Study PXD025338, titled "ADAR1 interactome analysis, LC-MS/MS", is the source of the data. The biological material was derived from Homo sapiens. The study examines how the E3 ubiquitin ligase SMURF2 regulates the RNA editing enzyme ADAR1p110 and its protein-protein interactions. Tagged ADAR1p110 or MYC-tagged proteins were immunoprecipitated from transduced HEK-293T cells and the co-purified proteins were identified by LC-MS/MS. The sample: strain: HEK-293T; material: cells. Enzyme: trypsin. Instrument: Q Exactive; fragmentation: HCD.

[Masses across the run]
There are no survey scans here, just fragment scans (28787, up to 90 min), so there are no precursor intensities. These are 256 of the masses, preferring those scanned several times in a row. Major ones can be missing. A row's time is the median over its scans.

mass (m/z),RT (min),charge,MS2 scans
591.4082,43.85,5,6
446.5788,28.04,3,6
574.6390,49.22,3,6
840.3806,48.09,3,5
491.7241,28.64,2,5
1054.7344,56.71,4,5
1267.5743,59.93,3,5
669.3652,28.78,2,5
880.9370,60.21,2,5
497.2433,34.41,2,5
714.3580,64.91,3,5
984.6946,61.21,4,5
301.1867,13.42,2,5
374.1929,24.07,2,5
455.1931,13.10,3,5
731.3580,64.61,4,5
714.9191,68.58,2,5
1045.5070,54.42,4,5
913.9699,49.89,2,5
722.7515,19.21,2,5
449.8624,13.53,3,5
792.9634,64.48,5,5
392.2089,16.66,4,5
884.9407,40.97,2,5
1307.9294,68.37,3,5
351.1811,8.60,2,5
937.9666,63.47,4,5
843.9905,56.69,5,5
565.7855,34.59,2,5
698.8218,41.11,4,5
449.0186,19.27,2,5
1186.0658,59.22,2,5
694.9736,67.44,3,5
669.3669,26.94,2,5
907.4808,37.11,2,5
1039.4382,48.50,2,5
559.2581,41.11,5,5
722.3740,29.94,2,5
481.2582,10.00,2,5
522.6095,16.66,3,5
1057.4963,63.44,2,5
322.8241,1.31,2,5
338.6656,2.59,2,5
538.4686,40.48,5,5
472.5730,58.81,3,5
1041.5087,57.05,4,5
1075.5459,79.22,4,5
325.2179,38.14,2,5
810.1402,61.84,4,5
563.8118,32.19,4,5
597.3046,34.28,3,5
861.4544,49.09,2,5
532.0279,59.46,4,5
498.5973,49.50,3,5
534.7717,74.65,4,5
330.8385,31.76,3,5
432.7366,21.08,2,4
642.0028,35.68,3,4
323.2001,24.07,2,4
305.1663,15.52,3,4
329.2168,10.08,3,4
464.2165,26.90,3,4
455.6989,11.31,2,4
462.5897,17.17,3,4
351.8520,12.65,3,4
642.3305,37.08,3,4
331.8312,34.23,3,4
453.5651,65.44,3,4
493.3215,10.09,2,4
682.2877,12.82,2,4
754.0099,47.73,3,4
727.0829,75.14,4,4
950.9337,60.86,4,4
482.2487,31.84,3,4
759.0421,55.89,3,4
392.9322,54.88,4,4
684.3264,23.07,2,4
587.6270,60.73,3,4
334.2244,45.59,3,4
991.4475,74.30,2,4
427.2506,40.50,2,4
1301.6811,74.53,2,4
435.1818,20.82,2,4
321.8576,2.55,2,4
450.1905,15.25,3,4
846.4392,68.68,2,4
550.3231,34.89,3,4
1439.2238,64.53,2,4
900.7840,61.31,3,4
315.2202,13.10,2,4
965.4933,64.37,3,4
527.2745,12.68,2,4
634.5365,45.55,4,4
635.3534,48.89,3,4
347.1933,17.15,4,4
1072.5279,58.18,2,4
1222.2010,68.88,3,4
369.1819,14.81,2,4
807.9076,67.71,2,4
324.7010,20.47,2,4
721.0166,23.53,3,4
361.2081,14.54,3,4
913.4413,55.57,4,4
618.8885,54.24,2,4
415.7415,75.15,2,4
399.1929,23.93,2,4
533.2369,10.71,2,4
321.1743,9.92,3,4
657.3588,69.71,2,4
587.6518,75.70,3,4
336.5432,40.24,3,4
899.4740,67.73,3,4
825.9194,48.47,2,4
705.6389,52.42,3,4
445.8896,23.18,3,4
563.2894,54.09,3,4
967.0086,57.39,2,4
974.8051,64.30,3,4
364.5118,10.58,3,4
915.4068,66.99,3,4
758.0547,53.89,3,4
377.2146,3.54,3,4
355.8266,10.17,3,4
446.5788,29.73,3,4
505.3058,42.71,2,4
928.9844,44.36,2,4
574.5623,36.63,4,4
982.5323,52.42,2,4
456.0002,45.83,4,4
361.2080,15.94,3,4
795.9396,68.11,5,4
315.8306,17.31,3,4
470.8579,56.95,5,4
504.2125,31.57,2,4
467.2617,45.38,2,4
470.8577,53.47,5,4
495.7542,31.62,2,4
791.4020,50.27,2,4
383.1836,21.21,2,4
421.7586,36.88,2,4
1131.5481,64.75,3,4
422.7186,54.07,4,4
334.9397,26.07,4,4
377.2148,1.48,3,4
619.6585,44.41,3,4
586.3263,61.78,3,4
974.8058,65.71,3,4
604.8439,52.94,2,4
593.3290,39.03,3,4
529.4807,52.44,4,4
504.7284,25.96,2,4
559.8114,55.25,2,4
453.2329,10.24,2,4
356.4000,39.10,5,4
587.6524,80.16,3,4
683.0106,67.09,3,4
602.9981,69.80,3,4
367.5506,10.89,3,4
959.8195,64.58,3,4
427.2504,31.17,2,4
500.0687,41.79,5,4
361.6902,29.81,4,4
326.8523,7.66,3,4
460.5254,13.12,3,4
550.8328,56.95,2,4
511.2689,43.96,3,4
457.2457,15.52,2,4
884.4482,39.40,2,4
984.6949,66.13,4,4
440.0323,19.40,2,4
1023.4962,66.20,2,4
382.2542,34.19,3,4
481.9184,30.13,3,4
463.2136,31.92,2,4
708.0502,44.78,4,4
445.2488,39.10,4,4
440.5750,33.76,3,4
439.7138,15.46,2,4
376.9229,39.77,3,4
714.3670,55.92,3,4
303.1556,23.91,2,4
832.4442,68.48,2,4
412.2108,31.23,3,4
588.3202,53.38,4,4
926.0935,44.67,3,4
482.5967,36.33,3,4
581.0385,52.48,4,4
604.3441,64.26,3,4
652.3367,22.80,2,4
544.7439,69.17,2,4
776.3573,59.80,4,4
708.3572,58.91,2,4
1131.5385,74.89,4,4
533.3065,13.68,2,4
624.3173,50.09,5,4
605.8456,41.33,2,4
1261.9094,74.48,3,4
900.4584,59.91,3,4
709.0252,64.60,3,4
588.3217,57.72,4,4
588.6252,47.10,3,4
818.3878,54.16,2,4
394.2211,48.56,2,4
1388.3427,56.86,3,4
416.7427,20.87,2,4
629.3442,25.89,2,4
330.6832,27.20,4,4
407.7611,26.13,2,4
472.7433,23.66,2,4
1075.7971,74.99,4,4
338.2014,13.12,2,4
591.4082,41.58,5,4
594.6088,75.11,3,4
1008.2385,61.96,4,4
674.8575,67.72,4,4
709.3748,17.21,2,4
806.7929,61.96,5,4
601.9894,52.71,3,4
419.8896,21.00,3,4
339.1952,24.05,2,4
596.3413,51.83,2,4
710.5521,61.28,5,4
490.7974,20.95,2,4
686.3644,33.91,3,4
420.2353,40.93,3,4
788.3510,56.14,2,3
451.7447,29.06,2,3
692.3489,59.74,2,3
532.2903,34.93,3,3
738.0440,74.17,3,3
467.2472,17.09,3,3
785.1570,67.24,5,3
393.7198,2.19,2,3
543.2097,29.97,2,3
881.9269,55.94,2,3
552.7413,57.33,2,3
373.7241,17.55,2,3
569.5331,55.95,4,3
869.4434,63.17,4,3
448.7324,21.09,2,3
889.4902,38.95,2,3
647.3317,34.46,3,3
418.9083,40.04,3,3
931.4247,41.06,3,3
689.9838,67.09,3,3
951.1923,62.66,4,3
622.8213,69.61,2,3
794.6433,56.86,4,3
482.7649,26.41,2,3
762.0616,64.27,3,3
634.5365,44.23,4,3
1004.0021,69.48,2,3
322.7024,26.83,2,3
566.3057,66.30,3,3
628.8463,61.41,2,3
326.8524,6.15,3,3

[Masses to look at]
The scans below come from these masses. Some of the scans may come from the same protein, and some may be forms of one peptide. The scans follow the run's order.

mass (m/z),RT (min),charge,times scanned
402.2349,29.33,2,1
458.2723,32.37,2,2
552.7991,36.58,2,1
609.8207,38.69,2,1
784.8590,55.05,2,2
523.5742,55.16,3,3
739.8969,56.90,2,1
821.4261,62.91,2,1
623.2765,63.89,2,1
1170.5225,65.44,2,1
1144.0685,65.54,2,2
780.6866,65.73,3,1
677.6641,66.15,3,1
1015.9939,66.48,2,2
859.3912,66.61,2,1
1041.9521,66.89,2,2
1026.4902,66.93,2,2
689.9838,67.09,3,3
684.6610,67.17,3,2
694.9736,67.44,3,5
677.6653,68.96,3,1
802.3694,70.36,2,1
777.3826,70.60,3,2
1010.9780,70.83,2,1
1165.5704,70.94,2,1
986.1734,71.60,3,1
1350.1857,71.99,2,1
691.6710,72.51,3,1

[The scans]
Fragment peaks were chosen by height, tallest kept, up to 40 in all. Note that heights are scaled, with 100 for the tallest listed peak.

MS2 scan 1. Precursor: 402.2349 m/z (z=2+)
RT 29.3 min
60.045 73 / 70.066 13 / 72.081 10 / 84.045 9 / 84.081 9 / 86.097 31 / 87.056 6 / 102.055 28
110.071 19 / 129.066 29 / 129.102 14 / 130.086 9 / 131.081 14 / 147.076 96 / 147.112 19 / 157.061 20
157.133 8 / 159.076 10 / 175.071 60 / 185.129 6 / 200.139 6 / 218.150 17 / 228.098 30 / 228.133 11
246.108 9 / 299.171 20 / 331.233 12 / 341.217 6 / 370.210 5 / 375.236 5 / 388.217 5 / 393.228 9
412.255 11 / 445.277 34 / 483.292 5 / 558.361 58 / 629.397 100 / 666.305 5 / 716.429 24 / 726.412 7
ID: SSALNLAK
Probability: 0.99
Alternative assignments: n/a
Protein: Double-stranded RNA-specific adenosine deaminase (ADAR, P55265)
Peak identities: 147.112 (y1+) | 218.150 (y2+) | 331.233 (y3+) | 445.277 (y4+) | 558.361 (y5+) | 629.397 (y6+) | 716.429 (y7+) | 175.071 (b2+) | 246.108 (b3+) | 129.102 (y1-H2O+) | 130.086 (y1-NH3+) | 200.139 (y2-H2O+) | 157.061 (b2-H2O+) | 228.098 (b3-H2O+) | 60.045 (a1+) | 147.076 (a2+) | 393.228 (precursor-H2O++) | 131.081 (internal-SA-CO) | 157.133 (internal-AL-CO) | 159.076 (internal-SA) | 185.129 (internal-AL) | 228.133 (internal-LN) | 299.171 (internal-ALN) | 341.217 (internal-LNL) | 412.255 (internal-ALNL) | 84.081 (immonium K-NH3) | 86.097 (immonium L/I) | 87.056 (immonium N)

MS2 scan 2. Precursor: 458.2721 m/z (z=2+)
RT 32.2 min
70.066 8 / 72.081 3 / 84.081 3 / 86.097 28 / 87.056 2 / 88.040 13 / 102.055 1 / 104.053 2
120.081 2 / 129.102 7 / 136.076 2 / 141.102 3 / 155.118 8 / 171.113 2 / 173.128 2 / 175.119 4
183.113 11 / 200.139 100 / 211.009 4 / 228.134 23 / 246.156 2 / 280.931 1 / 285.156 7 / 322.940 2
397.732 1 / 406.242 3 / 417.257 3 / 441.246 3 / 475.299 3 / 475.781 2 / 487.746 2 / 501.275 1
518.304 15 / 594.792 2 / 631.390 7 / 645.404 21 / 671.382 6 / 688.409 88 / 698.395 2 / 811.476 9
ID: NIGLTK[+43.0058]AR
Probability: 0.90
Alternative assignments: n/a
Protein: Double-stranded RNA-specific adenosine deaminase (ADAR, P55265)
Peak identities: 175.119 (y1+) | 246.156 (y2+) | 417.257 (y3+) | 518.304 (y4+) | 631.390 (y5+) | 688.409 (y6+) | 228.134 (b2+) | 285.156 (b3+) | 501.275 (y4-NH3+) | 671.382 (y6-NH3+) | 87.056 (a1+) | 200.139 (a2+) | 171.113 (internal-IG) | 86.097 (immonium L/I)

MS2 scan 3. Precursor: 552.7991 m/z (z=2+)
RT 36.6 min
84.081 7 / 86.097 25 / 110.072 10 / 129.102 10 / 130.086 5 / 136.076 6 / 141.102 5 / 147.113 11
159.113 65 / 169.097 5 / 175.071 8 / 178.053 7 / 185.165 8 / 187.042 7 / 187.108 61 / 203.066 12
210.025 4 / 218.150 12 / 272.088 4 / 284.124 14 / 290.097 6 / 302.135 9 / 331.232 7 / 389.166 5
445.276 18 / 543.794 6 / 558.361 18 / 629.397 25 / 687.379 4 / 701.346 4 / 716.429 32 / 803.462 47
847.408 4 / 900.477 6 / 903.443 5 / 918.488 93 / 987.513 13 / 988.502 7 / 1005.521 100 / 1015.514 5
Relative to scan 1, this peptide measures about 301.13 Da heavier. Recurring here: that scan's y1+, y2+, y3+, y4+, y5+, y6+ and y7+.
ID: VSDSSALNLAK
Probability: 0.99
Alternative assignments: n/a
Protein: Double-stranded RNA-specific adenosine deaminase (ADAR, P55265)
Peak identities: 147.113 (y1+) | 218.150 (y2+) | 331.232 (y3+) | 445.276 (y4+) | 558.361 (y5+) | 629.397 (y6+) | 716.429 (y7+) | 803.462 (y8+) | 918.488 (y9+) | 1005.521 (y10+) | 187.108 (b2+) | 302.135 (b3+) | 389.166 (b4+) | 129.102 (y1-H2O+) | 130.086 (y1-NH3+) | 900.477 (y9-H2O+) | 987.513 (y10-H2O+) | 988.502 (y10-NH3+) | 169.097 (b2-H2O+) | 284.124 (b3-H2O+) | 159.113 (a2+) | 543.794 (precursor-H2O++) | 175.071 (internal-SS) | 203.066 (internal-SD) | 272.088 (internal-SDS-H2O) | 290.097 (internal-SDS) | 84.081 (immonium K-NH3) | 86.097 (immonium L/I)

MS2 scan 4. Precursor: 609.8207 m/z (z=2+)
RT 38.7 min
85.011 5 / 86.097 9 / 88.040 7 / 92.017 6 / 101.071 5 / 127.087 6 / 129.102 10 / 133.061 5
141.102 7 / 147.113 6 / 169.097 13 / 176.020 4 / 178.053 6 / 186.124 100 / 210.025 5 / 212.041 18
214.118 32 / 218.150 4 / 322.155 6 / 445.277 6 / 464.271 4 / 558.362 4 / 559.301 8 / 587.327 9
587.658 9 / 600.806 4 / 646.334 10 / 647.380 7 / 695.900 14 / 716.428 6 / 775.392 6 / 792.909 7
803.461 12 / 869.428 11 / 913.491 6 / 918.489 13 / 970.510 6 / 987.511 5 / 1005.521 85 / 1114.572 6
Compared with scan 3, this peptide measures about 114.04 Da heavier. The peaks in common include scan 3's y1+, y2+, y4+, y5+, y7+, y8+, y9+ and y10+.
ID: NVSDSSALNLAK
Probability: 0.99
Alternative assignments: n/a
Protein: Double-stranded RNA-specific adenosine deaminase (ADAR, P55265)
Peak identities: 147.113 (y1+) | 218.150 (y2+) | 445.277 (y4+) | 558.362 (y5+) | 716.428 (y7+) | 803.461 (y8+) | 918.489 (y9+) | 1005.521 (y10+) | 214.118 (b2+) | 129.102 (y1-H2O+) | 987.511 (y10-H2O+) | 186.124 (a2+) | 86.097 (immonium L/I) | 88.040 (immonium D)

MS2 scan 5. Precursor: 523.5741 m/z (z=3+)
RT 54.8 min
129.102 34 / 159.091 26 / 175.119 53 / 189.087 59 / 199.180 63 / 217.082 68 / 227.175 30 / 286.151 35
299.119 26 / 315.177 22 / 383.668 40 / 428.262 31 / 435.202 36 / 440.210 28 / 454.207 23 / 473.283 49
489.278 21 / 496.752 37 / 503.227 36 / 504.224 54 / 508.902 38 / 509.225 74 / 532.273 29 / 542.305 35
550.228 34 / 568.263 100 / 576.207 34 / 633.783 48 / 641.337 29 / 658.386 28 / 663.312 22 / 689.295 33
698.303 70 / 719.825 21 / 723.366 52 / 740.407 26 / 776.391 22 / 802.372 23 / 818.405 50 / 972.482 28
ID: ARDINAVLIDMER + an iron(III) ion in place of three protons (+52.911 Da) (site open)
Probability: 0.40
Alternative assignments: none of these 0.60
Protein: Double-stranded RNA-specific adenosine deaminase (ADAR, P55265), if the peptide is right
Peak identities: 175.119 (y1+) | 435.202 (y3+) | 550.228 (y4+) | 663.312 (y5+) | 776.391 (y6+) | 286.151 (y2-H2O+)

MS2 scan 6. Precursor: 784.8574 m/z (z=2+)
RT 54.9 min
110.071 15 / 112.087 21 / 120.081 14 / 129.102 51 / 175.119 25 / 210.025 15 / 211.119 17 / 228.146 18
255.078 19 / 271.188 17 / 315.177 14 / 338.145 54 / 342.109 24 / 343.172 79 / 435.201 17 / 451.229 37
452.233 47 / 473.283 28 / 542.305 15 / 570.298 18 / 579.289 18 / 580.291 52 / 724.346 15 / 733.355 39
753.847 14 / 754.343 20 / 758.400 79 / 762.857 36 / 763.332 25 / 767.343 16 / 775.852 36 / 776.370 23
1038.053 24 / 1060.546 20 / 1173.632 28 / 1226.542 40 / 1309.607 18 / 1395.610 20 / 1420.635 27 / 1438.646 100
ID: ARDINAVLIDMER + an iron(III) ion in place of three protons (+52.911 Da) (site open)
Probability: 0.40
Alternative assignments: none of these 0.60
Protein: Double-stranded RNA-specific adenosine deaminase (ADAR, P55265), if the peptide is right
Peak identities: 175.119 (y1+) | 435.201 (y3+) | 1226.542 (y10+) | 228.146 (b2+) | 343.172 (b3+) | 570.298 (b5+) | 211.119 (b2-NH3+) | 315.177 (a3+) | 542.305 (a5+) | 775.852 (precursor-H2O++) | 112.087 (immonium R-NH3)

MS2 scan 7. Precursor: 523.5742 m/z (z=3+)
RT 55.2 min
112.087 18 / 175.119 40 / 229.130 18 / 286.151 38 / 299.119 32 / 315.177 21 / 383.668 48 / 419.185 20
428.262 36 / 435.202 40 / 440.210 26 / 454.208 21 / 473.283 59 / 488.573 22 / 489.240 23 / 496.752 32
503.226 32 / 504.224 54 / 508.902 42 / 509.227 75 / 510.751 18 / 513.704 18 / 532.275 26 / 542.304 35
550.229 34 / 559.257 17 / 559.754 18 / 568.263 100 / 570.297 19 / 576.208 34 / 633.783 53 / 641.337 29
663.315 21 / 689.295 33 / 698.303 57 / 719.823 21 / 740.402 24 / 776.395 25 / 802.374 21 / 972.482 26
ID: no reliable match

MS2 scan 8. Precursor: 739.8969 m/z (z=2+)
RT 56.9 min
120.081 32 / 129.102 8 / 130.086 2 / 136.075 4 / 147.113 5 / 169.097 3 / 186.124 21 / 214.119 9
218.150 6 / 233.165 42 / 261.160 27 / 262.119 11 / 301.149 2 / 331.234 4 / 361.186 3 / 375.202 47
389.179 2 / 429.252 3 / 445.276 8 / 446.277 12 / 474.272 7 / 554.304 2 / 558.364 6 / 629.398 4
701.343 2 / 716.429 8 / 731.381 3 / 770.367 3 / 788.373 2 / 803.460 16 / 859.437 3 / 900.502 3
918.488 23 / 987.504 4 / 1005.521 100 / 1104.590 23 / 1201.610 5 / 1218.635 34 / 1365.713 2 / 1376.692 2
Relative to scan 4, this peptide measures about 260.15 Da heavier. Shared peaks include scan 4's y1+, y2+, y4+, y5+, y7+, y8+, y9+ and y10+. Shifted by that mass: that scan's b2+ to 474.272 (b4+ here).
ID: LFNVSDSSALNLAK
Probability: 0.99
Alternative assignments: n/a
Protein: Double-stranded RNA-specific adenosine deaminase (ADAR, P55265)
Peak identities: 147.113 (y1+) | 218.150 (y2+) | 331.234 (y3+) | 445.276 (y4+) | 558.364 (y5+) | 629.398 (y6+) | 716.429 (y7+) | 803.460 (y8+) | 918.488 (y9+) | 1005.521 (y10+) | 1104.590 (y11+) | 1218.635 (y12+) | 261.160 (b2+) | 375.202 (b3+) | 474.272 (b4+) | 129.102 (y1-H2O+) | 130.086 (y1-NH3+) | 987.504 (y10-H2O+) | 1201.610 (y12-NH3+) | 233.165 (a2+) | 446.277 (a4+) | 731.381 (precursor-NH3++) | 186.124 (internal-NV-CO) | 214.119 (internal-NV) | 262.119 (internal-FN) | 301.149 (internal-NVS) | 361.186 (internal-FNV) | 120.081 (immonium F)

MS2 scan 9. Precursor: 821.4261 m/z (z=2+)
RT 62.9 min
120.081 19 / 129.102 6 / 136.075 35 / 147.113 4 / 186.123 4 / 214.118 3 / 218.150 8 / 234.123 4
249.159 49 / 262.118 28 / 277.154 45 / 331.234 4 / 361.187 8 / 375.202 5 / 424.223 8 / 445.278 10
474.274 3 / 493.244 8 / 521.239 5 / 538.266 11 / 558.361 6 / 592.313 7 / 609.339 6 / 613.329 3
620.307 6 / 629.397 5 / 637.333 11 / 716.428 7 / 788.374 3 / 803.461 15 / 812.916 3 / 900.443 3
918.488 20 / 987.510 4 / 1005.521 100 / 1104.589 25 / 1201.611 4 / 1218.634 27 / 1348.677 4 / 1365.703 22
Compared with scan 8, this peptide measures about 163.06 Da heavier. The peaks in common include scan 8's y5+, y6+, y7+, y8+, y9+, y10+, y11+ and y12+. Moved by the same mass: scan 8's b2+ to 424.223 (b3+ here), b3+ to 538.266 (b4+ here), b4+ to 637.333 (b5+ here).
ID: YLFNVSDSSALNLAK
Probability: 0.99
Alternative assignments: n/a
Protein: Double-stranded RNA-specific adenosine deaminase (ADAR, P55265)
Peak identities: 147.113 (y1+) | 218.150 (y2+) | 331.234 (y3+) | 445.278 (y4+) | 558.361 (y5+) | 629.397 (y6+) | 716.428 (y7+) | 803.461 (y8+) | 918.488 (y9+) | 1005.521 (y10+) | 1104.589 (y11+) | 1218.634 (y12+) | 1365.703 (y13+) | 277.154 (b2+) | 424.223 (b3+) | 538.266 (b4+) | 637.333 (b5+) | 129.102 (y1-H2O+) | 987.510 (y10-H2O+) | 1201.611 (y12-NH3+) | 1348.677 (y13-NH3+) | 521.239 (b4-NH3+) | 620.307 (b5-NH3+) | 249.159 (a2+) | 609.339 (a5+) | 812.916 (precursor-NH3++) | 186.123 (internal-NV-CO) | 214.118 (internal-NV) | 234.123 (internal-FN-CO) | 262.118 (internal-FN) | 361.187 (internal-FNV) | 375.202 (internal-LFN) | 474.274 (internal-LFNV) | 120.081 (immonium F) | 136.075 (immonium Y)

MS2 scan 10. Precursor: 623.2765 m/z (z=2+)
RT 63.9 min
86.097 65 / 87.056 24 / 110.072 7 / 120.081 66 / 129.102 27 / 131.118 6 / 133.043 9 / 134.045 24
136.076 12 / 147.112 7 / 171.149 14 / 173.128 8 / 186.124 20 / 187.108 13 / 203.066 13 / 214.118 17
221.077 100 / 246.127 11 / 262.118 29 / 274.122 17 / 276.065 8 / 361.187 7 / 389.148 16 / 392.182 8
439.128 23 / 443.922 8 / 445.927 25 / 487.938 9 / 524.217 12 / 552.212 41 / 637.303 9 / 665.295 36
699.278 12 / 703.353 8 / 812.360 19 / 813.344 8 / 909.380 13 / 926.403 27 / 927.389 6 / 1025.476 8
ID: IC[+57.0215]DYLFNVSD
Probability: 0.99
Alternative assignments: n/a
Protein: Double-stranded RNA-specific adenosine deaminase (ADAR, P55265)
Peak identities: 134.045 (y1+) | 221.077 (y2+) | 274.122 (b2+) | 389.148 (b3+) | 552.212 (b4+) | 665.295 (b5+) | 812.360 (b6+) | 926.403 (b7+) | 1025.476 (b8+) | 203.066 (y2-H2O+) | 909.380 (b7-NH3+) | 246.127 (a2+) | 524.217 (a4+) | 637.303 (a5+) | 186.124 (internal-NV-CO) | 187.108 (internal-VS) | 214.118 (internal-NV) | 262.118 (internal-FN) | 276.065 (internal-C[+57.0215]D) | 361.187 (internal-FNV) | 392.182 (internal-DYL) | 439.128 (internal-C[+57.0215]DY) | 86.097 (immonium L/I) | 87.056 (immonium N) | 120.081 (immonium F) | 133.043 (immonium C(cam)) | 136.076 (immonium Y)

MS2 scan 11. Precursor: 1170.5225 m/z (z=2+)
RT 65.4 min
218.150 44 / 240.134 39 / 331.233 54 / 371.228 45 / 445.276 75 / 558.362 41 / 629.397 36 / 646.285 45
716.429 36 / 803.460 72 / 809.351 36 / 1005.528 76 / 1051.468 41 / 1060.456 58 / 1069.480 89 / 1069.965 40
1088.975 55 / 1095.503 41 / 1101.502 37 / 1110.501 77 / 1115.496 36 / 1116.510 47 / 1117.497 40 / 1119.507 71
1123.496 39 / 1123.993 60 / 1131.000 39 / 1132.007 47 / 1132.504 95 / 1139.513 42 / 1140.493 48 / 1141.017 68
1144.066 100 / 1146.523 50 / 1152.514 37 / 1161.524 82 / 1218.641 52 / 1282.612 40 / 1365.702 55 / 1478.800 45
ID: no confident match

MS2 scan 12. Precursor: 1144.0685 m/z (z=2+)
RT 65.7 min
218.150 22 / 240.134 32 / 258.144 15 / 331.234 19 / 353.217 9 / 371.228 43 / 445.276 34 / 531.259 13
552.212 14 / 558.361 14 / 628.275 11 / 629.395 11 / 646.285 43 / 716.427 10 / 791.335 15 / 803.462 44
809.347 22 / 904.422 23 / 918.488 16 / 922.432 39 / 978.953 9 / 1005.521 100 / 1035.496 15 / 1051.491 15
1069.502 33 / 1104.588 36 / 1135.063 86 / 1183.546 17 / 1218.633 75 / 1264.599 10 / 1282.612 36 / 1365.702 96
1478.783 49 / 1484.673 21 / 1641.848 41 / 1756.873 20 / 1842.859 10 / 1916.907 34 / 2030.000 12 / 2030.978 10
Compared with scan 9, the neutral mass is about 645.28 Da heavier. Shared peaks include that scan's y6+, y7+, y8+, y9+, y10+, y11+, y12+ and y13+. Moved by the same mass: that scan's b2+ to 922.432 (b7+ here), b3+ to 1069.502 (b8+ here), b4+ to 1183.546 (b9+ here), b5+ to 1282.612 (b10+ here).
ID: EKIC[+57.0215]DYLFNVSDSSALNLAK
Probability: 0.99
Alternative assignments: n/a
Protein: Double-stranded RNA-specific adenosine deaminase (ADAR, P55265)
Peak identities: 218.150 (y2+) | 331.234 (y3+) | 445.276 (y4+) | 558.361 (y5+) | 629.395 (y6+) | 716.427 (y7+) | 803.462 (y8+) | 918.488 (y9+) | 1005.521 (y10+) | 1104.588 (y11+) | 1218.633 (y12+) | 1365.702 (y13+) | 1478.783 (y14+) | 1641.848 (y15+) | 1756.873 (y16+) | 1916.907 (y17+) | 2030.000 (y18+) | 258.144 (b2+) | 371.228 (b3+) | 531.259 (b4+) | 646.285 (b5+) | 809.347 (b6+) | 922.432 (b7+) | 1069.502 (b8+) | 1183.546 (b9+) | 1282.612 (b10+) | 1484.673 (b12+) | 1842.859 (b16+) | 978.953 (b17++) | 1035.496 (b18++) | 240.134 (b2-H2O+) | 353.217 (b3-H2O+) | 628.275 (b5-H2O+) | 791.335 (b6-H2O+) | 904.422 (b7-H2O+) | 1051.491 (b8-H2O+) | 1264.599 (b10-H2O+) | 1135.063 (precursor-H2O++) | 552.212 (internal-IC[+57.0215]DY)

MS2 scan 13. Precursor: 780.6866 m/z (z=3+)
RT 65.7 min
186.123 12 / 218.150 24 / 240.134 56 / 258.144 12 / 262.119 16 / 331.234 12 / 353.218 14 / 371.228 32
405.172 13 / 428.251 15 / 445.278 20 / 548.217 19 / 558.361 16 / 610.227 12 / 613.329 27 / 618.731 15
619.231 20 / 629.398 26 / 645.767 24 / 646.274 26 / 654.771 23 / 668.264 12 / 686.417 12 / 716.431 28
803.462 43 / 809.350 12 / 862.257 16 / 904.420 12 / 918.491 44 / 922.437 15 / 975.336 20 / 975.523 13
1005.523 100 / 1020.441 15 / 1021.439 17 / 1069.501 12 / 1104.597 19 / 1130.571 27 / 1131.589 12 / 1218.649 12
ID: no confident match

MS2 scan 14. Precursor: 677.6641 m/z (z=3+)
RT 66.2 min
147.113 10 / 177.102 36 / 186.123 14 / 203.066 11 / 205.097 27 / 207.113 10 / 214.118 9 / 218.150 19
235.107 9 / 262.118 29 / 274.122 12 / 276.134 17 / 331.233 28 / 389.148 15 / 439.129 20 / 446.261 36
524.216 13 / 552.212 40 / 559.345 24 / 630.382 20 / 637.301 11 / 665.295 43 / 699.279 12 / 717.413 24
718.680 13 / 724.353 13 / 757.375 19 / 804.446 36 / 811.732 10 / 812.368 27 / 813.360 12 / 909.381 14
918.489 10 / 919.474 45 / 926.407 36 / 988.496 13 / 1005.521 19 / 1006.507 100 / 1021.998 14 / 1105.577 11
Compared with scan 9, the neutral mass is about 389.13 Da heavier. The peaks in common include that scan's y1+, y2+ and y3+. Shifted by that mass: that scan's y7+ to 1105.577 (y11+ here).
ID: IC[+57.0215]DYLFNVSDSSALN[+0.9840]LAK
Probability: 0.99
Alternative assignments: n/a
Protein: Double-stranded RNA-specific adenosine deaminase (ADAR, P55265)
Peak identities: 147.113 (y1+) | 218.150 (y2+) | 331.233 (y3+) | 446.261 (y4+) | 559.345 (y5+) | 630.382 (y6+) | 717.413 (y7+) | 804.446 (y8+) | 919.474 (y9+) | 1006.507 (y10+) | 1105.577 (y11+) | 274.122 (b2+) | 389.148 (b3+) | 552.212 (b4+) | 665.295 (b5+) | 812.368 (b6+) | 926.407 (b7+) | 988.496 (y10-H2O+) | 909.381 (b7-NH3+) | 524.216 (a4+) | 637.301 (a5+) | 186.123 (internal-NV-CO) | 203.066 (internal-SD) | 214.118 (internal-NV) | 262.118 (internal-FN) | 439.129 (internal-C[+57.0215]DY)

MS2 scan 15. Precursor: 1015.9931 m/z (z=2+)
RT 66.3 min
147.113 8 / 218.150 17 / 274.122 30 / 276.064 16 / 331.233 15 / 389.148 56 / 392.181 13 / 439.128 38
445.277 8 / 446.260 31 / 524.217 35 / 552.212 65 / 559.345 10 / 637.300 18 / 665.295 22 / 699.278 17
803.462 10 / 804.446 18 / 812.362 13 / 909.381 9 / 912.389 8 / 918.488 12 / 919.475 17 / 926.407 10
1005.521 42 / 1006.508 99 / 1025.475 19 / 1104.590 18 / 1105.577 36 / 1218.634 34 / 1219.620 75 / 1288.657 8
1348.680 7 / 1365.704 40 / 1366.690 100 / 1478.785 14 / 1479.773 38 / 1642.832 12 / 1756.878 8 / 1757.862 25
The same neutral mass as scan 14, in a different charge state and at about the same time. Recurring here: scan 14's y2+, y3+, y4+, y5+, y8+, y9+, y10+ and y11+.
ID: IC[+57.0215]DYLFNVSDSSALN[+0.9840]LAK
Probability: 0.98
Alternative assignments: n/a
Protein: Double-stranded RNA-specific adenosine deaminase (ADAR, P55265)
Peak identities: 147.113 (y1+) | 218.150 (y2+) | 331.233 (y3+) | 446.260 (y4+) | 559.345 (y5+) | 804.446 (y8+) | 919.475 (y9+) | 1006.508 (y10+) | 1105.577 (y11+) | 1219.620 (y12+) | 1366.690 (y13+) | 1479.773 (y14+) | 1642.832 (y15+) | 1757.862 (y16+) | 274.122 (b2+) | 389.148 (b3+) | 552.212 (b4+) | 665.295 (b5+) | 812.362 (b6+) | 926.407 (b7+) | 1025.475 (b8+) | 1348.680 (y13-H2O+) | 909.381 (b7-NH3+) | 524.217 (a4+) | 637.300 (a5+) | 276.064 (internal-C[+57.0215]D) | 392.181 (internal-DYL) | 439.128 (internal-C[+57.0215]DY)

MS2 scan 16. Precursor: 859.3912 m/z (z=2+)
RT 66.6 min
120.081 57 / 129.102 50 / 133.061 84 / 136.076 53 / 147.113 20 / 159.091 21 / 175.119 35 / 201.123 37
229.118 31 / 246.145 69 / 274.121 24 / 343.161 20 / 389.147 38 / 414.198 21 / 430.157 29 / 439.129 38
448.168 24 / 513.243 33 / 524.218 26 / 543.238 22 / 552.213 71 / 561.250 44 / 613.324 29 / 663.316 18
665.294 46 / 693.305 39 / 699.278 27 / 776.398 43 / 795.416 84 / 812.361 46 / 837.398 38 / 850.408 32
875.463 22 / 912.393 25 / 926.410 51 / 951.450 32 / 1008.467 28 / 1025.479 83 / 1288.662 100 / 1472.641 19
Against scan 10, the neutral mass is about 472.23 Da heavier. Recurring here: scan 10's b2+, b3+, b4+, b5+, b6+, b7+ and b8+. Shifted by that mass: scan 10's y2+ to 693.305 (y7+ here).
ID: IC[+57.0215]DYLFNVSDSSALN
Probability: 0.99
Alternative assignments: n/a
Protein: Double-stranded RNA-specific adenosine deaminase (ADAR, P55265)
Peak identities: 133.061 (y1+) | 246.145 (y2+) | 693.305 (y7+) | 274.121 (b2+) | 389.147 (b3+) | 552.213 (b4+) | 665.294 (b5+) | 812.361 (b6+) | 926.410 (b7+) | 1025.479 (b8+) | 1472.641 (b13+) | 229.118 (y2-NH3+) | 524.218 (a4+) | 439.129 (internal-C[+57.0215]DY) | 120.081 (immonium F) | 136.076 (immonium Y)

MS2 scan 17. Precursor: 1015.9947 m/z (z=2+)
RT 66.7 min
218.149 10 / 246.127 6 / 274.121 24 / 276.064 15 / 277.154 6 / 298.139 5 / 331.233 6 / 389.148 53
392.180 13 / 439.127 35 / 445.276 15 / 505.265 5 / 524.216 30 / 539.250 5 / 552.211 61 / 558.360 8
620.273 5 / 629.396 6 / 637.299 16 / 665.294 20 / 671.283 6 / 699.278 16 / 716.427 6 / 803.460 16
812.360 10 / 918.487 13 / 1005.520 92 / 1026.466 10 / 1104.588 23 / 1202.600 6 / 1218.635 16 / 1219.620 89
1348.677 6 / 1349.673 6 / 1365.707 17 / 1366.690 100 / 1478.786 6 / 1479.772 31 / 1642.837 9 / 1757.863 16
Same precursor as scan 15 and at about the same time. A modification may sit on another residue here, which would move the fragments between the two sites. The peaks in common include scan 15's b6+, y2+, y3+, y12+, y13+, y14+, y15+ and y16+.
ID: IC[+57.0215]DYLFN[+0.9840]VSDSSALNLAK
Probability: 0.98
Alternative assignments: n/a
Protein: Double-stranded RNA-specific adenosine deaminase (ADAR, P55265)
Peak identities: 218.149 (y2+) | 331.233 (y3+) | 445.276 (y4+) | 558.360 (y5+) | 629.396 (y6+) | 716.427 (y7+) | 803.460 (y8+) | 918.487 (y9+) | 1005.520 (y10+) | 1104.588 (y11+) | 1219.620 (y12+) | 1366.690 (y13+) | 1479.772 (y14+) | 1642.837 (y15+) | 1757.863 (y16+) | 274.121 (b2+) | 389.148 (b3+) | 552.211 (b4+) | 665.294 (b5+) | 812.360 (b6+) | 1026.466 (b8+) | 1348.677 (y13-H2O+) | 246.127 (a2+) | 524.216 (a4+) | 637.299 (a5+) | 276.064 (internal-C[+57.0215]D) | 277.154 (internal-YL) | 392.180 (internal-DYL) | 439.127 (internal-C[+57.0215]DY) | 539.250 (internal-DYLF) | 1349.673 (y13-H2O+ M+1)

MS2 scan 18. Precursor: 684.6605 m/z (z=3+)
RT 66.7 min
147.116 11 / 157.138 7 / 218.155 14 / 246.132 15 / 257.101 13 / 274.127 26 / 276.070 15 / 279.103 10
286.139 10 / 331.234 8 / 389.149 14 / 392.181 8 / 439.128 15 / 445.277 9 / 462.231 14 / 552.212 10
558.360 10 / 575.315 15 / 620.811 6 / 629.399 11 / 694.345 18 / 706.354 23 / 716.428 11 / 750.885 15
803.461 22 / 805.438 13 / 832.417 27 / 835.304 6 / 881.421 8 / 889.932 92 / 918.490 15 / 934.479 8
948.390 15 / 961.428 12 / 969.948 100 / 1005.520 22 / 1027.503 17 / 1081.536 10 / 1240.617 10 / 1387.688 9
ID: no reliable match

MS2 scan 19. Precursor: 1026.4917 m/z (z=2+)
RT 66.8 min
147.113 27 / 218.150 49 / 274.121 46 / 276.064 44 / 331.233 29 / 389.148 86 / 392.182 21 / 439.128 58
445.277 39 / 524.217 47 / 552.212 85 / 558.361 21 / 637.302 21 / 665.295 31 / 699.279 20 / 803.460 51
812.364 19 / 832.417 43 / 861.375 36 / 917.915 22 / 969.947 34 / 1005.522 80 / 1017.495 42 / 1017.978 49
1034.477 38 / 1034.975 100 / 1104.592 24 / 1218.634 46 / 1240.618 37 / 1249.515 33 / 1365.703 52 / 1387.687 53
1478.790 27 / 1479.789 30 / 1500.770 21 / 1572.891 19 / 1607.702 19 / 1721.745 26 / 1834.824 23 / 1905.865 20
ID: no confident match

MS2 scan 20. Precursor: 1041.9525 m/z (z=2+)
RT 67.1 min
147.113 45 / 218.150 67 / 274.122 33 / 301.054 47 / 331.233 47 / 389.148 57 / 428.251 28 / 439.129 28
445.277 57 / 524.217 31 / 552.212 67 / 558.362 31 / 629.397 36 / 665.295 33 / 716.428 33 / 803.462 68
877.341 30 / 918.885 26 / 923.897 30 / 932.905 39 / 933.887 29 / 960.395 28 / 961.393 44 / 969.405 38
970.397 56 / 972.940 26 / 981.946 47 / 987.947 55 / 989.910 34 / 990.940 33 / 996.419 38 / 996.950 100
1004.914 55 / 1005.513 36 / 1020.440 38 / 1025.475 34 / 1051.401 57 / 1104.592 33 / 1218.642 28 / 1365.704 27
ID: no confident match

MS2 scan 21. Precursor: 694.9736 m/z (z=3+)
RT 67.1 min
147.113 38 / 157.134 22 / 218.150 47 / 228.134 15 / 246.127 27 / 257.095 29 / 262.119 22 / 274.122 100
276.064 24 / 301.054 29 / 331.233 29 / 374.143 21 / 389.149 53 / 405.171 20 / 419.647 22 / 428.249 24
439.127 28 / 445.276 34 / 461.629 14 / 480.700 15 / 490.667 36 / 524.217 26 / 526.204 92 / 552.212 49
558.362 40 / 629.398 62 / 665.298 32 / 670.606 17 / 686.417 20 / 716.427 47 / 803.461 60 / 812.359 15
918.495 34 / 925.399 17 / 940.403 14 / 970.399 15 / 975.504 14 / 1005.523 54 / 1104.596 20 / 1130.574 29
ID: none found

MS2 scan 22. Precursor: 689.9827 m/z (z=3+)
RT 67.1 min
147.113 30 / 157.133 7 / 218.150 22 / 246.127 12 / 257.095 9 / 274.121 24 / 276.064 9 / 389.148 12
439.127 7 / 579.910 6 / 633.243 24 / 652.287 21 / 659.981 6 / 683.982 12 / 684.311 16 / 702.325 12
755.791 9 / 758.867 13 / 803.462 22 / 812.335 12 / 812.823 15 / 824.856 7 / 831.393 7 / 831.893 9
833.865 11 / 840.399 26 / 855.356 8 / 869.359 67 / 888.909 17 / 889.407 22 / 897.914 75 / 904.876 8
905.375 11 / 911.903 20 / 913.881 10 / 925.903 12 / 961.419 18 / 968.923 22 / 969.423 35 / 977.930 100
ID: IC[+57.0215]DYLFNVSDSSALNLAK with a calcium ion in place of two protons (+37.947 Da) (unlocalised)
Probability: 0.40
Alternative assignments: none of these 0.60
Protein: Double-stranded RNA-specific adenosine deaminase (ADAR, P55265), if the peptide is right
Peak identities: 147.113 (y1+) | 218.150 (y2+) | 803.462 (y8+) | 702.325 (y13++) | 758.867 (y14++) | 840.399 (y15++) | 897.914 (y16++) | 977.930 (y17++) | 652.287 (y17+++) | 274.121 (b2+) | 389.148 (b3+) | 831.393 (y15-H2O++) | 831.893 (y15-NH3++) | 888.909 (y16-H2O++) | 889.407 (y16-NH3++) | 968.923 (y17-H2O++) | 969.423 (y17-NH3++) | 246.127 (a2+) | 683.982 (precursor-H2O+++) | 684.311 (precursor-NH3+++) | 276.064 (internal-C[+57.0215]D) | 439.127 (internal-C[+57.0215]DY)

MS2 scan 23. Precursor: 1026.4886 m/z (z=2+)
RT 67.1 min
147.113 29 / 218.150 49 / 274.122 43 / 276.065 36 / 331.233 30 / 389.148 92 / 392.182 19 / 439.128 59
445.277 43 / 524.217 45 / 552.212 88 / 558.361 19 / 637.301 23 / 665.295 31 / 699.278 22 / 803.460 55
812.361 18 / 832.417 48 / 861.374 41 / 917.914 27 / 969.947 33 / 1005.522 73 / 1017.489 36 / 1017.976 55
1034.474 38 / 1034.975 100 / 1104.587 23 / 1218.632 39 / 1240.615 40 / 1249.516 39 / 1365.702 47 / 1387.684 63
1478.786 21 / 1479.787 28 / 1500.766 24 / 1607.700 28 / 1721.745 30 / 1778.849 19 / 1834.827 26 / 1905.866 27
ID: unknown

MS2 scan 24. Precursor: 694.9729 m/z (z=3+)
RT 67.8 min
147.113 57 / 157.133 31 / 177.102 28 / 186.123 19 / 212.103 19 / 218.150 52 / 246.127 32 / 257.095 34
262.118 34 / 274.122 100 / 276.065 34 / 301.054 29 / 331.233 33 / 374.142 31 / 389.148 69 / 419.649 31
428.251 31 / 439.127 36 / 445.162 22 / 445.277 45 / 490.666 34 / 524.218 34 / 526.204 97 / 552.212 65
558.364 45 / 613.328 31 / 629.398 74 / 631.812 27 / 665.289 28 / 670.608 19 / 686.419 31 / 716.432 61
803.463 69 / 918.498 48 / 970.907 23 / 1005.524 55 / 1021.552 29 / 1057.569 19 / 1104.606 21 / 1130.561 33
ID: unknown

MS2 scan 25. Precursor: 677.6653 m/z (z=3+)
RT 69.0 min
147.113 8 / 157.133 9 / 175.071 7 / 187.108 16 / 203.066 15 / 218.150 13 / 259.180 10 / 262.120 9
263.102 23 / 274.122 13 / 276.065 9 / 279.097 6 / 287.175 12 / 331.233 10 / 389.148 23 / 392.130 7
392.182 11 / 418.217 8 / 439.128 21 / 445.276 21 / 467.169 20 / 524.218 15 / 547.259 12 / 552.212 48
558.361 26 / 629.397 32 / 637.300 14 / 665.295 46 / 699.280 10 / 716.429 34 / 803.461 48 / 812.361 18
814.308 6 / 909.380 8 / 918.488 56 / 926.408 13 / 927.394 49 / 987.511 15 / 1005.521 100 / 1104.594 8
ID: IC[+57.0215]DYLFNVSDSSALNLAK picked at isotope +1
Probability: 0.50
Alternative assignments: IC[+57.0215]DYLFN[+0.9840]VSDSSALNLAK 0.35
Either deamidation, or the instrument picked a heavier isotope.
Protein: Double-stranded RNA-specific adenosine deaminase (ADAR, P55265)
Peak identities (best match): 147.113 (y1+) | 218.150 (y2+) | 331.233 (y3+) | 445.276 (y4+) | 558.361 (y5+) | 629.397 (y6+) | 716.429 (y7+) | 803.461 (y8+) | 918.488 (y9+) | 1005.521 (y10+) | 1104.594 (y11+) | 274.122 (b2+) | 389.148 (b3+) | 552.212 (b4+) | 665.295 (b5+) | 812.361 (b6+) | 926.408 (b7+) | 987.511 (y10-H2O+) | 909.380 (b7-NH3+) | 524.218 (a4+) | 637.300 (a5+) | 175.071 (internal-SS) | 187.108 (internal-VS) | 203.066 (internal-SD) | 262.120 (internal-FN) | 276.065 (internal-C[+57.0215]D) | 279.097 (internal-DY) | 392.182 (internal-DYL) | 439.128 (internal-C[+57.0215]DY)

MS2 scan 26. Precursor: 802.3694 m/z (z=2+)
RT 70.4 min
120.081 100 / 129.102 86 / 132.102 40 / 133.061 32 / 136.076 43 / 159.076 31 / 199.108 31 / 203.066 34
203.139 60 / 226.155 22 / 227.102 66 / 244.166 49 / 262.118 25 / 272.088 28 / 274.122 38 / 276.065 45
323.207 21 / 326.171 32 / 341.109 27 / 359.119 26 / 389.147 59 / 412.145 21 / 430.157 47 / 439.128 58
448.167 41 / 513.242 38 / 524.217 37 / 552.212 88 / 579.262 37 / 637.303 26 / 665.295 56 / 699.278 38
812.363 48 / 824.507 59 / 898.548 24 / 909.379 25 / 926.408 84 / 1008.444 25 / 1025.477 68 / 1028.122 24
Compared with scan 16, the neutral mass is about 114.04 Da lighter. The peaks in common include scan 16's b2+, b3+, b4+, b5+, b6+, b7+ and b8+. Shifted by that mass: that scan's y2+ to 132.102 (y1+ here), y7+ to 579.262 (y6+ here).
ID: IC[+57.0215]DYLFNVSDSSAL
Probability: 0.99
Alternative assignments: n/a
Protein: Double-stranded RNA-specific adenosine deaminase (ADAR, P55265)
Peak identities: 132.102 (y1+) | 203.139 (y2+) | 579.262 (y6+) | 274.122 (b2+) | 389.147 (b3+) | 552.212 (b4+) | 665.295 (b5+) | 812.363 (b6+) | 926.408 (b7+) | 1025.477 (b8+) | 909.379 (b7-NH3+) | 1008.444 (b8-NH3+) | 524.217 (a4+) | 637.303 (a5+) | 159.076 (internal-SA) | 203.066 (internal-SD) | 262.118 (internal-FN) | 276.065 (internal-C[+57.0215]D) | 439.128 (internal-C[+57.0215]DY) | 120.081 (immonium F) | 136.076 (immonium Y)

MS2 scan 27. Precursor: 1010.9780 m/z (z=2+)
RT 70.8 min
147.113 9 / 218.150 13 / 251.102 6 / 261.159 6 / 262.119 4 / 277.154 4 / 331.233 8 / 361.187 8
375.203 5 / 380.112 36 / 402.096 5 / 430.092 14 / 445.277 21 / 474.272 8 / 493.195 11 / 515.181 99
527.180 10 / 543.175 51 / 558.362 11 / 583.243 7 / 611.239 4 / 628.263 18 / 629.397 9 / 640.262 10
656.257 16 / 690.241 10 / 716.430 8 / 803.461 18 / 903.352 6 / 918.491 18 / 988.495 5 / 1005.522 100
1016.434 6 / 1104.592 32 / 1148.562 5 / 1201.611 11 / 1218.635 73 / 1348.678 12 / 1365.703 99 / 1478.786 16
Relative to scan 14, this peptide measures about 10.03 Da lighter. The peaks in common include scan 14's y1+, y2+ and y3+.
ID: IC[+47.9847]DYLFNVSDSSALNLAK
Probability: 0.85
Alternative assignments: none of these 0.15
Protein: Double-stranded RNA-specific adenosine deaminase (ADAR, P55265)
Peak identities: 147.113 (y1+) | 218.150 (y2+) | 331.233 (y3+) | 445.277 (y4+) | 558.362 (y5+) | 629.397 (y6+) | 716.430 (y7+) | 803.461 (y8+) | 918.491 (y9+) | 1005.522 (y10+) | 1104.592 (y11+) | 1218.635 (y12+) | 1365.703 (y13+) | 1478.786 (y14+) | 380.112 (b3+) | 543.175 (b4+) | 656.257 (b5+) | 1016.434 (b8+) | 988.495 (y10-NH3+) | 1201.611 (y12-NH3+) | 1348.678 (y13-NH3+) | 515.181 (a4+) | 628.263 (a5+) | 261.159 (internal-LF) | 262.119 (internal-FN) | 277.154 (internal-YL) | 361.187 (internal-FNV) | 375.203 (internal-LFN) | 430.092 (internal-C[+47.9847]DY) | 474.272 (internal-LFNV)

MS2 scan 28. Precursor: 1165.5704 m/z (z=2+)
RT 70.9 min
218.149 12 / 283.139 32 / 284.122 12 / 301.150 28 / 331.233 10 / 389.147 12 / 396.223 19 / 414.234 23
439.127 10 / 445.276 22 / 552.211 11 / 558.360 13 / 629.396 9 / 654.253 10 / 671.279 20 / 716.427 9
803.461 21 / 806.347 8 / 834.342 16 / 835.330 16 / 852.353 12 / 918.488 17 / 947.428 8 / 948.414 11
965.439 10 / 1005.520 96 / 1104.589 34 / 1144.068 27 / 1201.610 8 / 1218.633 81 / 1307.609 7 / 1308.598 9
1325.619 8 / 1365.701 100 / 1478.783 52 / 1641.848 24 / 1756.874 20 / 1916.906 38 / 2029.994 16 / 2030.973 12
Relative to scan 12, the neutral mass is about 43.00 Da heavier. Shared peaks include that scan's y11+, y12+, y13+, y14+, y15+, y16+, y17+ and y18+. Shifted by that mass: that scan's b2+ to 301.150, b3+ to 414.234, b6+ to 852.353, b7+ to 965.439, b10+ to 1325.619.
ID: EK[+43.0058]IC[+57.0215]DYLFNVSDSSALNLAK
Probability: 0.90
Alternative assignments: n/a
Protein: Double-stranded RNA-specific adenosine deaminase (ADAR, P55265)
Peak identities: 218.149 (y2+) | 331.233 (y3+) | 445.276 (y4+) | 558.360 (y5+) | 629.396 (y6+) | 716.427 (y7+) | 803.461 (y8+) | 918.488 (y9+) | 1005.520 (y10+) | 1104.589 (y11+) | 1218.633 (y12+) | 1365.701 (y13+) | 1478.783 (y14+) | 1641.848 (y15+) | 1756.874 (y16+) | 1916.906 (y17+) | 2029.994 (y18+) | 301.150 (b2+) | 414.234 (b3+) | 852.353 (b6+) | 965.439 (b7+) | 1325.619 (b10+) | 1201.610 (y12-NH3+) | 283.139 (b2-H2O+) | 284.122 (b2-NH3+) | 396.223 (b3-H2O+) | 671.279 (b5-H2O+) | 834.342 (b6-H2O+) | 835.330 (b6-NH3+) | 947.428 (b7-H2O+) | 948.414 (b7-NH3+) | 1307.609 (b10-H2O+) | 1308.598 (b10-NH3+) | 389.147 (internal-IC[+57.0215]D) | 439.127 (internal-C[+57.0215]DY) | 552.211 (internal-IC[+57.0215]DY)

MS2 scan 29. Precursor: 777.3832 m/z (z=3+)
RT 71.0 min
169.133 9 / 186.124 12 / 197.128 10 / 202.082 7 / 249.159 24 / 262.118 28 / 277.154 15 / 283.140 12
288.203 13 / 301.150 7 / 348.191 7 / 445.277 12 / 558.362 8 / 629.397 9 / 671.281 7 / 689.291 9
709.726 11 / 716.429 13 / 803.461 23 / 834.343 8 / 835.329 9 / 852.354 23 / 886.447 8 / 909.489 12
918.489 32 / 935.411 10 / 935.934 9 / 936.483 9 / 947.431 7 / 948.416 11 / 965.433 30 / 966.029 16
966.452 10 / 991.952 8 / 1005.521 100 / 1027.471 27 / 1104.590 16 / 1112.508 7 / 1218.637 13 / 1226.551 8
Same neutral mass as scan 28, in a different charge state and at about the same time. A modification may sit on another residue here, which would move the fragments between the two sites. The peaks in common include that scan's y5+, y6+, y7+, y8+, y9+, y10+, y11+ and y12+.
ID: [+43.0058]-EKIC[+57.0215]DYLFNVSDSSALNLAK
Probability: 0.65
Alternative assignments: EK[+43.0058]IC[+57.0215]DYLFNVSDSSALNLAK 0.20
These differ only in where the modification sits.
Protein: Double-stranded RNA-specific adenosine deaminase (ADAR, P55265)
Peak identities (best match): 445.277 (y4+) | 558.362 (y5+) | 629.397 (y6+) | 716.429 (y7+) | 803.461 (y8+) | 918.489 (y9+) | 1005.521 (y10+) | 1104.590 (y11+) | 1218.637 (y12+) | 301.150 (b2+) | 689.291 (b5+) | 852.354 (b6+) | 965.433 (b7+) | 1112.508 (b8+) | 1226.551 (b9+) | 283.140 (b2-H2O+) | 671.281 (b5-H2O+) | 834.343 (b6-H2O+) | 835.329 (b6-NH3+) | 947.431 (b7-H2O+) | 948.416 (b7-NH3+) | 991.952 (b17-NH3++) | 249.159 (internal-YL-CO) | 262.118 (internal-FN) | 277.154 (internal-YL)

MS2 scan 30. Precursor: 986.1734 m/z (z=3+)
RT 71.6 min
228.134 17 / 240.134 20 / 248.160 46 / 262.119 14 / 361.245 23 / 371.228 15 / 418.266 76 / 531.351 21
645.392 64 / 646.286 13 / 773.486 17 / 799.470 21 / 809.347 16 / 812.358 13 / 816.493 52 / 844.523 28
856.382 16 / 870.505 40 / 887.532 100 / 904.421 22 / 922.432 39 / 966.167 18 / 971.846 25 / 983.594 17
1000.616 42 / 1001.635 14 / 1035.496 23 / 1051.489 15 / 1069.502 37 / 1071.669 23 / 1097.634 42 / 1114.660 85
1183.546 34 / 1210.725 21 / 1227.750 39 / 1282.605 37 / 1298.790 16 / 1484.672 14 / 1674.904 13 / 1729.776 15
Relative to scan 12, the neutral mass is about 669.38 Da heavier. Recurring here: scan 12's b5+, b6+, b7+, b8+, b9+, b10+, b12+ and b18++. Moved by the same mass: that scan's y2+ to 887.532 (y8+ here), y3+ to 1000.616 (y9+ here), y4+ to 1114.660 (y10+ here), y5+ to 1227.750 (y11+ here), y6+ to 1298.790 (y12+ here).
ID: EKIC[+57.0215]DYLFNVSDSSALNLAK[+43.0058]NIGLTK
Probability: 0.90
Alternative assignments: n/a
Protein: Double-stranded RNA-specific adenosine deaminase (ADAR, P55265)
Peak identities: 248.160 (y2+) | 361.245 (y3+) | 418.266 (y4+) | 531.351 (y5+) | 645.392 (y6+) | 816.493 (y7+) | 887.532 (y8+) | 1000.616 (y9+) | 1114.660 (y10+) | 1227.750 (y11+) | 1298.790 (y12+) | 1674.904 (y16+) | 371.228 (b3+) | 646.286 (b5+) | 809.347 (b6+) | 922.432 (b7+) | 1069.502 (b8+) | 1183.546 (b9+) | 1282.605 (b10+) | 1484.672 (b12+) | 1729.776 (b15+) | 1035.496 (b18++) | 799.470 (y7-NH3+) | 870.505 (y8-NH3+) | 983.594 (y9-NH3+) | 1097.634 (y10-NH3+) | 1210.725 (y11-NH3+) | 240.134 (b2-H2O+) | 904.421 (b7-H2O+) | 1051.489 (b8-H2O+) | 856.382 (b15-H2O++) | 228.134 (internal-LN) | 262.119 (internal-FN)

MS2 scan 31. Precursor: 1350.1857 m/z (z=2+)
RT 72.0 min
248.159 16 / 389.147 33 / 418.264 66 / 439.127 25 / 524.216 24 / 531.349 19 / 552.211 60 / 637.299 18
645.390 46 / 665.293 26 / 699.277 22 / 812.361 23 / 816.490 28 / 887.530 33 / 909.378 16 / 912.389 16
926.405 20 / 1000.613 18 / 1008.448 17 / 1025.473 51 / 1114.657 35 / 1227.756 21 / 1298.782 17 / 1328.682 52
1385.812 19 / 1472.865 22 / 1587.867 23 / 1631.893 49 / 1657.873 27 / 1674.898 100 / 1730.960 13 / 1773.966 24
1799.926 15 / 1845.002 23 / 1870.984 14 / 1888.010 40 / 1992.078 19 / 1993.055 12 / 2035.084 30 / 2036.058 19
Against scan 30, the neutral mass is about 257.14 Da lighter. Shared peaks include scan 30's y5+, y6+, y7+, y8+, y9+, y10+, y12+ and y16+. Moved by the same mass: that scan's b5+ to 389.147 (b3+ here), b6+ to 552.211 (b4+ here), b7+ to 665.293 (b5+ here), b8+ to 812.361 (b6+ here), b9+ to 926.405 (b7+ here).
ID: IC[+57.0215]DYLFNVSDSSALNLAK[+43.0058]NIGLTK
Probability: 0.90
Alternative assignments: n/a
Protein: Double-stranded RNA-specific adenosine deaminase (ADAR, P55265)
Peak identities: 248.159 (y2+) | 418.264 (y4+) | 531.349 (y5+) | 645.390 (y6+) | 816.490 (y7+) | 887.530 (y8+) | 1000.613 (y9+) | 1114.657 (y10+) | 1298.782 (y12+) | 1385.812 (y13+) | 1587.867 (y15+) | 1674.898 (y16+) | 1773.966 (y17+) | 1888.010 (y18+) | 2035.084 (y19+) | 389.147 (b3+) | 552.211 (b4+) | 665.293 (b5+) | 812.361 (b6+) | 926.405 (b7+) | 1025.473 (b8+) | 1657.873 (y16-NH3+) | 1870.984 (y18-NH3+) | 909.378 (b7-NH3+) | 1008.448 (b8-NH3+) | 524.216 (a4+) | 637.299 (a5+) | 439.127 (internal-C[+57.0215]DY)

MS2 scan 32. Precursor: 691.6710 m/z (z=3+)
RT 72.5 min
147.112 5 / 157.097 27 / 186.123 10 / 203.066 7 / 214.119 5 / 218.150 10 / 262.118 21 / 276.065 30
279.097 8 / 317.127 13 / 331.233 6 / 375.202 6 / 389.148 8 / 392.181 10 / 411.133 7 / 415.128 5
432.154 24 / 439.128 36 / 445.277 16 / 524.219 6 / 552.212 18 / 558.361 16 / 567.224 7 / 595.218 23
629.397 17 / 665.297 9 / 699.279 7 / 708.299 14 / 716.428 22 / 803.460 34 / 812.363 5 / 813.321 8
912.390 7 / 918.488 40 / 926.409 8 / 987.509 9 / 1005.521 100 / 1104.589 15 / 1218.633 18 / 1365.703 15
Relative to scan 28, this peptide measures about 257.14 Da lighter. Recurring here: scan 28's y6+, y7+, y8+, y9+, y10+, y11+, y12+ and y13+. Shifted by that mass: scan 28's b3+ to 157.097 (b1+ here), b6+ to 595.218 (b4+ here), b7+ to 708.299 (b5+ here).
ID: [+43.0058]-IC[+57.0215]DYLFNVSDSSALNLAK
Probability: 0.85
Alternative assignments: none of these 0.15
Protein: Double-stranded RNA-specific adenosine deaminase (ADAR, P55265)
Peak identities: 147.112 (y1+) | 218.150 (y2+) | 331.233 (y3+) | 445.277 (y4+) | 558.361 (y5+) | 629.397 (y6+) | 716.428 (y7+) | 803.460 (y8+) | 918.488 (y9+) | 1005.521 (y10+) | 1104.589 (y11+) | 1218.633 (y12+) | 1365.703 (y13+) | 157.097 (b1+) | 317.127 (b2+) | 432.154 (b3+) | 595.218 (b4+) | 708.299 (b5+) | 987.509 (y10-H2O+) | 567.224 (a4+) | 186.123 (internal-NV-CO) | 203.066 (internal-SD) | 214.119 (internal-NV) | 262.118 (internal-FN) | 276.065 (internal-C[+57.0215]D) | 279.097 (internal-DY) | 375.202 (internal-LFN) | 392.181 (internal-DYL) | 439.128 (internal-C[+57.0215]DY) | 552.212 (internal-C[+57.0215]DYL)

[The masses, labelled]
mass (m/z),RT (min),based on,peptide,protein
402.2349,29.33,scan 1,SSALNLAK,ADAR
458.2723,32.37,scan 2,NIGLTK[+43.0058]AR,ADAR
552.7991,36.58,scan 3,VSDSSALNLAK,ADAR
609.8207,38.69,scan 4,NVSDSSALNLAK,ADAR
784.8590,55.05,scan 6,"ARDINAVLIDMER, carrying an iron(III) ion in place of three protons (+52.911 Da) at an undetermined site (only a guess)","ADAR, if the peptide is right"
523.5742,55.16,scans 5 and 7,ARDINAVLIDMER + an iron(III) ion in place of three protons (+52.911 Da) (site open) (only a guess),"ADAR, if the peptide is right"
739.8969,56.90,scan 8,LFNVSDSSALNLAK,ADAR
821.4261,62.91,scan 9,YLFNVSDSSALNLAK,ADAR
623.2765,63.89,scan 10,IC[+57.0215]DYLFNVSD,ADAR
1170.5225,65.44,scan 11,unlabelled,-
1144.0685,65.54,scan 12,EKIC[+57.0215]DYLFNVSDSSALNLAK,ADAR
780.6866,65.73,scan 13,unlabelled,-
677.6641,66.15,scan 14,IC[+57.0215]DYLFNVSDSSALN[+0.9840]LAK,ADAR
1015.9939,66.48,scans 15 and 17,IC[+57.0215]DYLFN[+0.9840]VSDSSALNLAK,ADAR
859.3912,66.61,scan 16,IC[+57.0215]DYLFNVSDSSALN,ADAR
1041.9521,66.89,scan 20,unlabelled,-
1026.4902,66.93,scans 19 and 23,unlabelled,-
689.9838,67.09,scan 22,IC[+57.0215]DYLFNVSDSSALNLAK with a calcium ion in place of two protons (+37.947 Da); the site is not settled (only a guess),"ADAR, if the peptide is right"
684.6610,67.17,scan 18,unlabelled,-
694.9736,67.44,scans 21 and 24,unlabelled,-
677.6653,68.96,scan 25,IC[+57.0215]DYLFNVSDSSALNLAK picked at isotope +1 (uncertain),ADAR
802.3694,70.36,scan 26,IC[+57.0215]DYLFNVSDSSAL,ADAR
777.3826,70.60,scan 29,[+43.0058]-EKIC[+57.0215]DYLFNVSDSSALNLAK (site uncertain),ADAR
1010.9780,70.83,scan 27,IC[+47.9847]DYLFNVSDSSALNLAK,ADAR
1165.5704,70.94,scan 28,EK[+43.0058]IC[+57.0215]DYLFNVSDSSALNLAK,ADAR
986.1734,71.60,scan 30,EKIC[+57.0215]DYLFNVSDSSALNLAK[+43.0058]NIGLTK,ADAR
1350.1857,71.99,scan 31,IC[+57.0215]DYLFNVSDSSALNLAK[+43.0058]NIGLTK,ADAR
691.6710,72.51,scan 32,[+43.0058]-IC[+57.0215]DYLFNVSDSSALNLAK,ADAR

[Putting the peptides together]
- Scans 1, 2, 3, 4, 8, 9, 10, 12, 14, 15, 16, 17, 25, 26, 27, 28, 29, 30, 31 and 32: 13 peptides of Double-stranded RNA-specific adenosine deaminase (ADAR, P55265). These scans cover residues 301-328 of its 1226 residues. Scans 5, 6 and 22 may belong here too.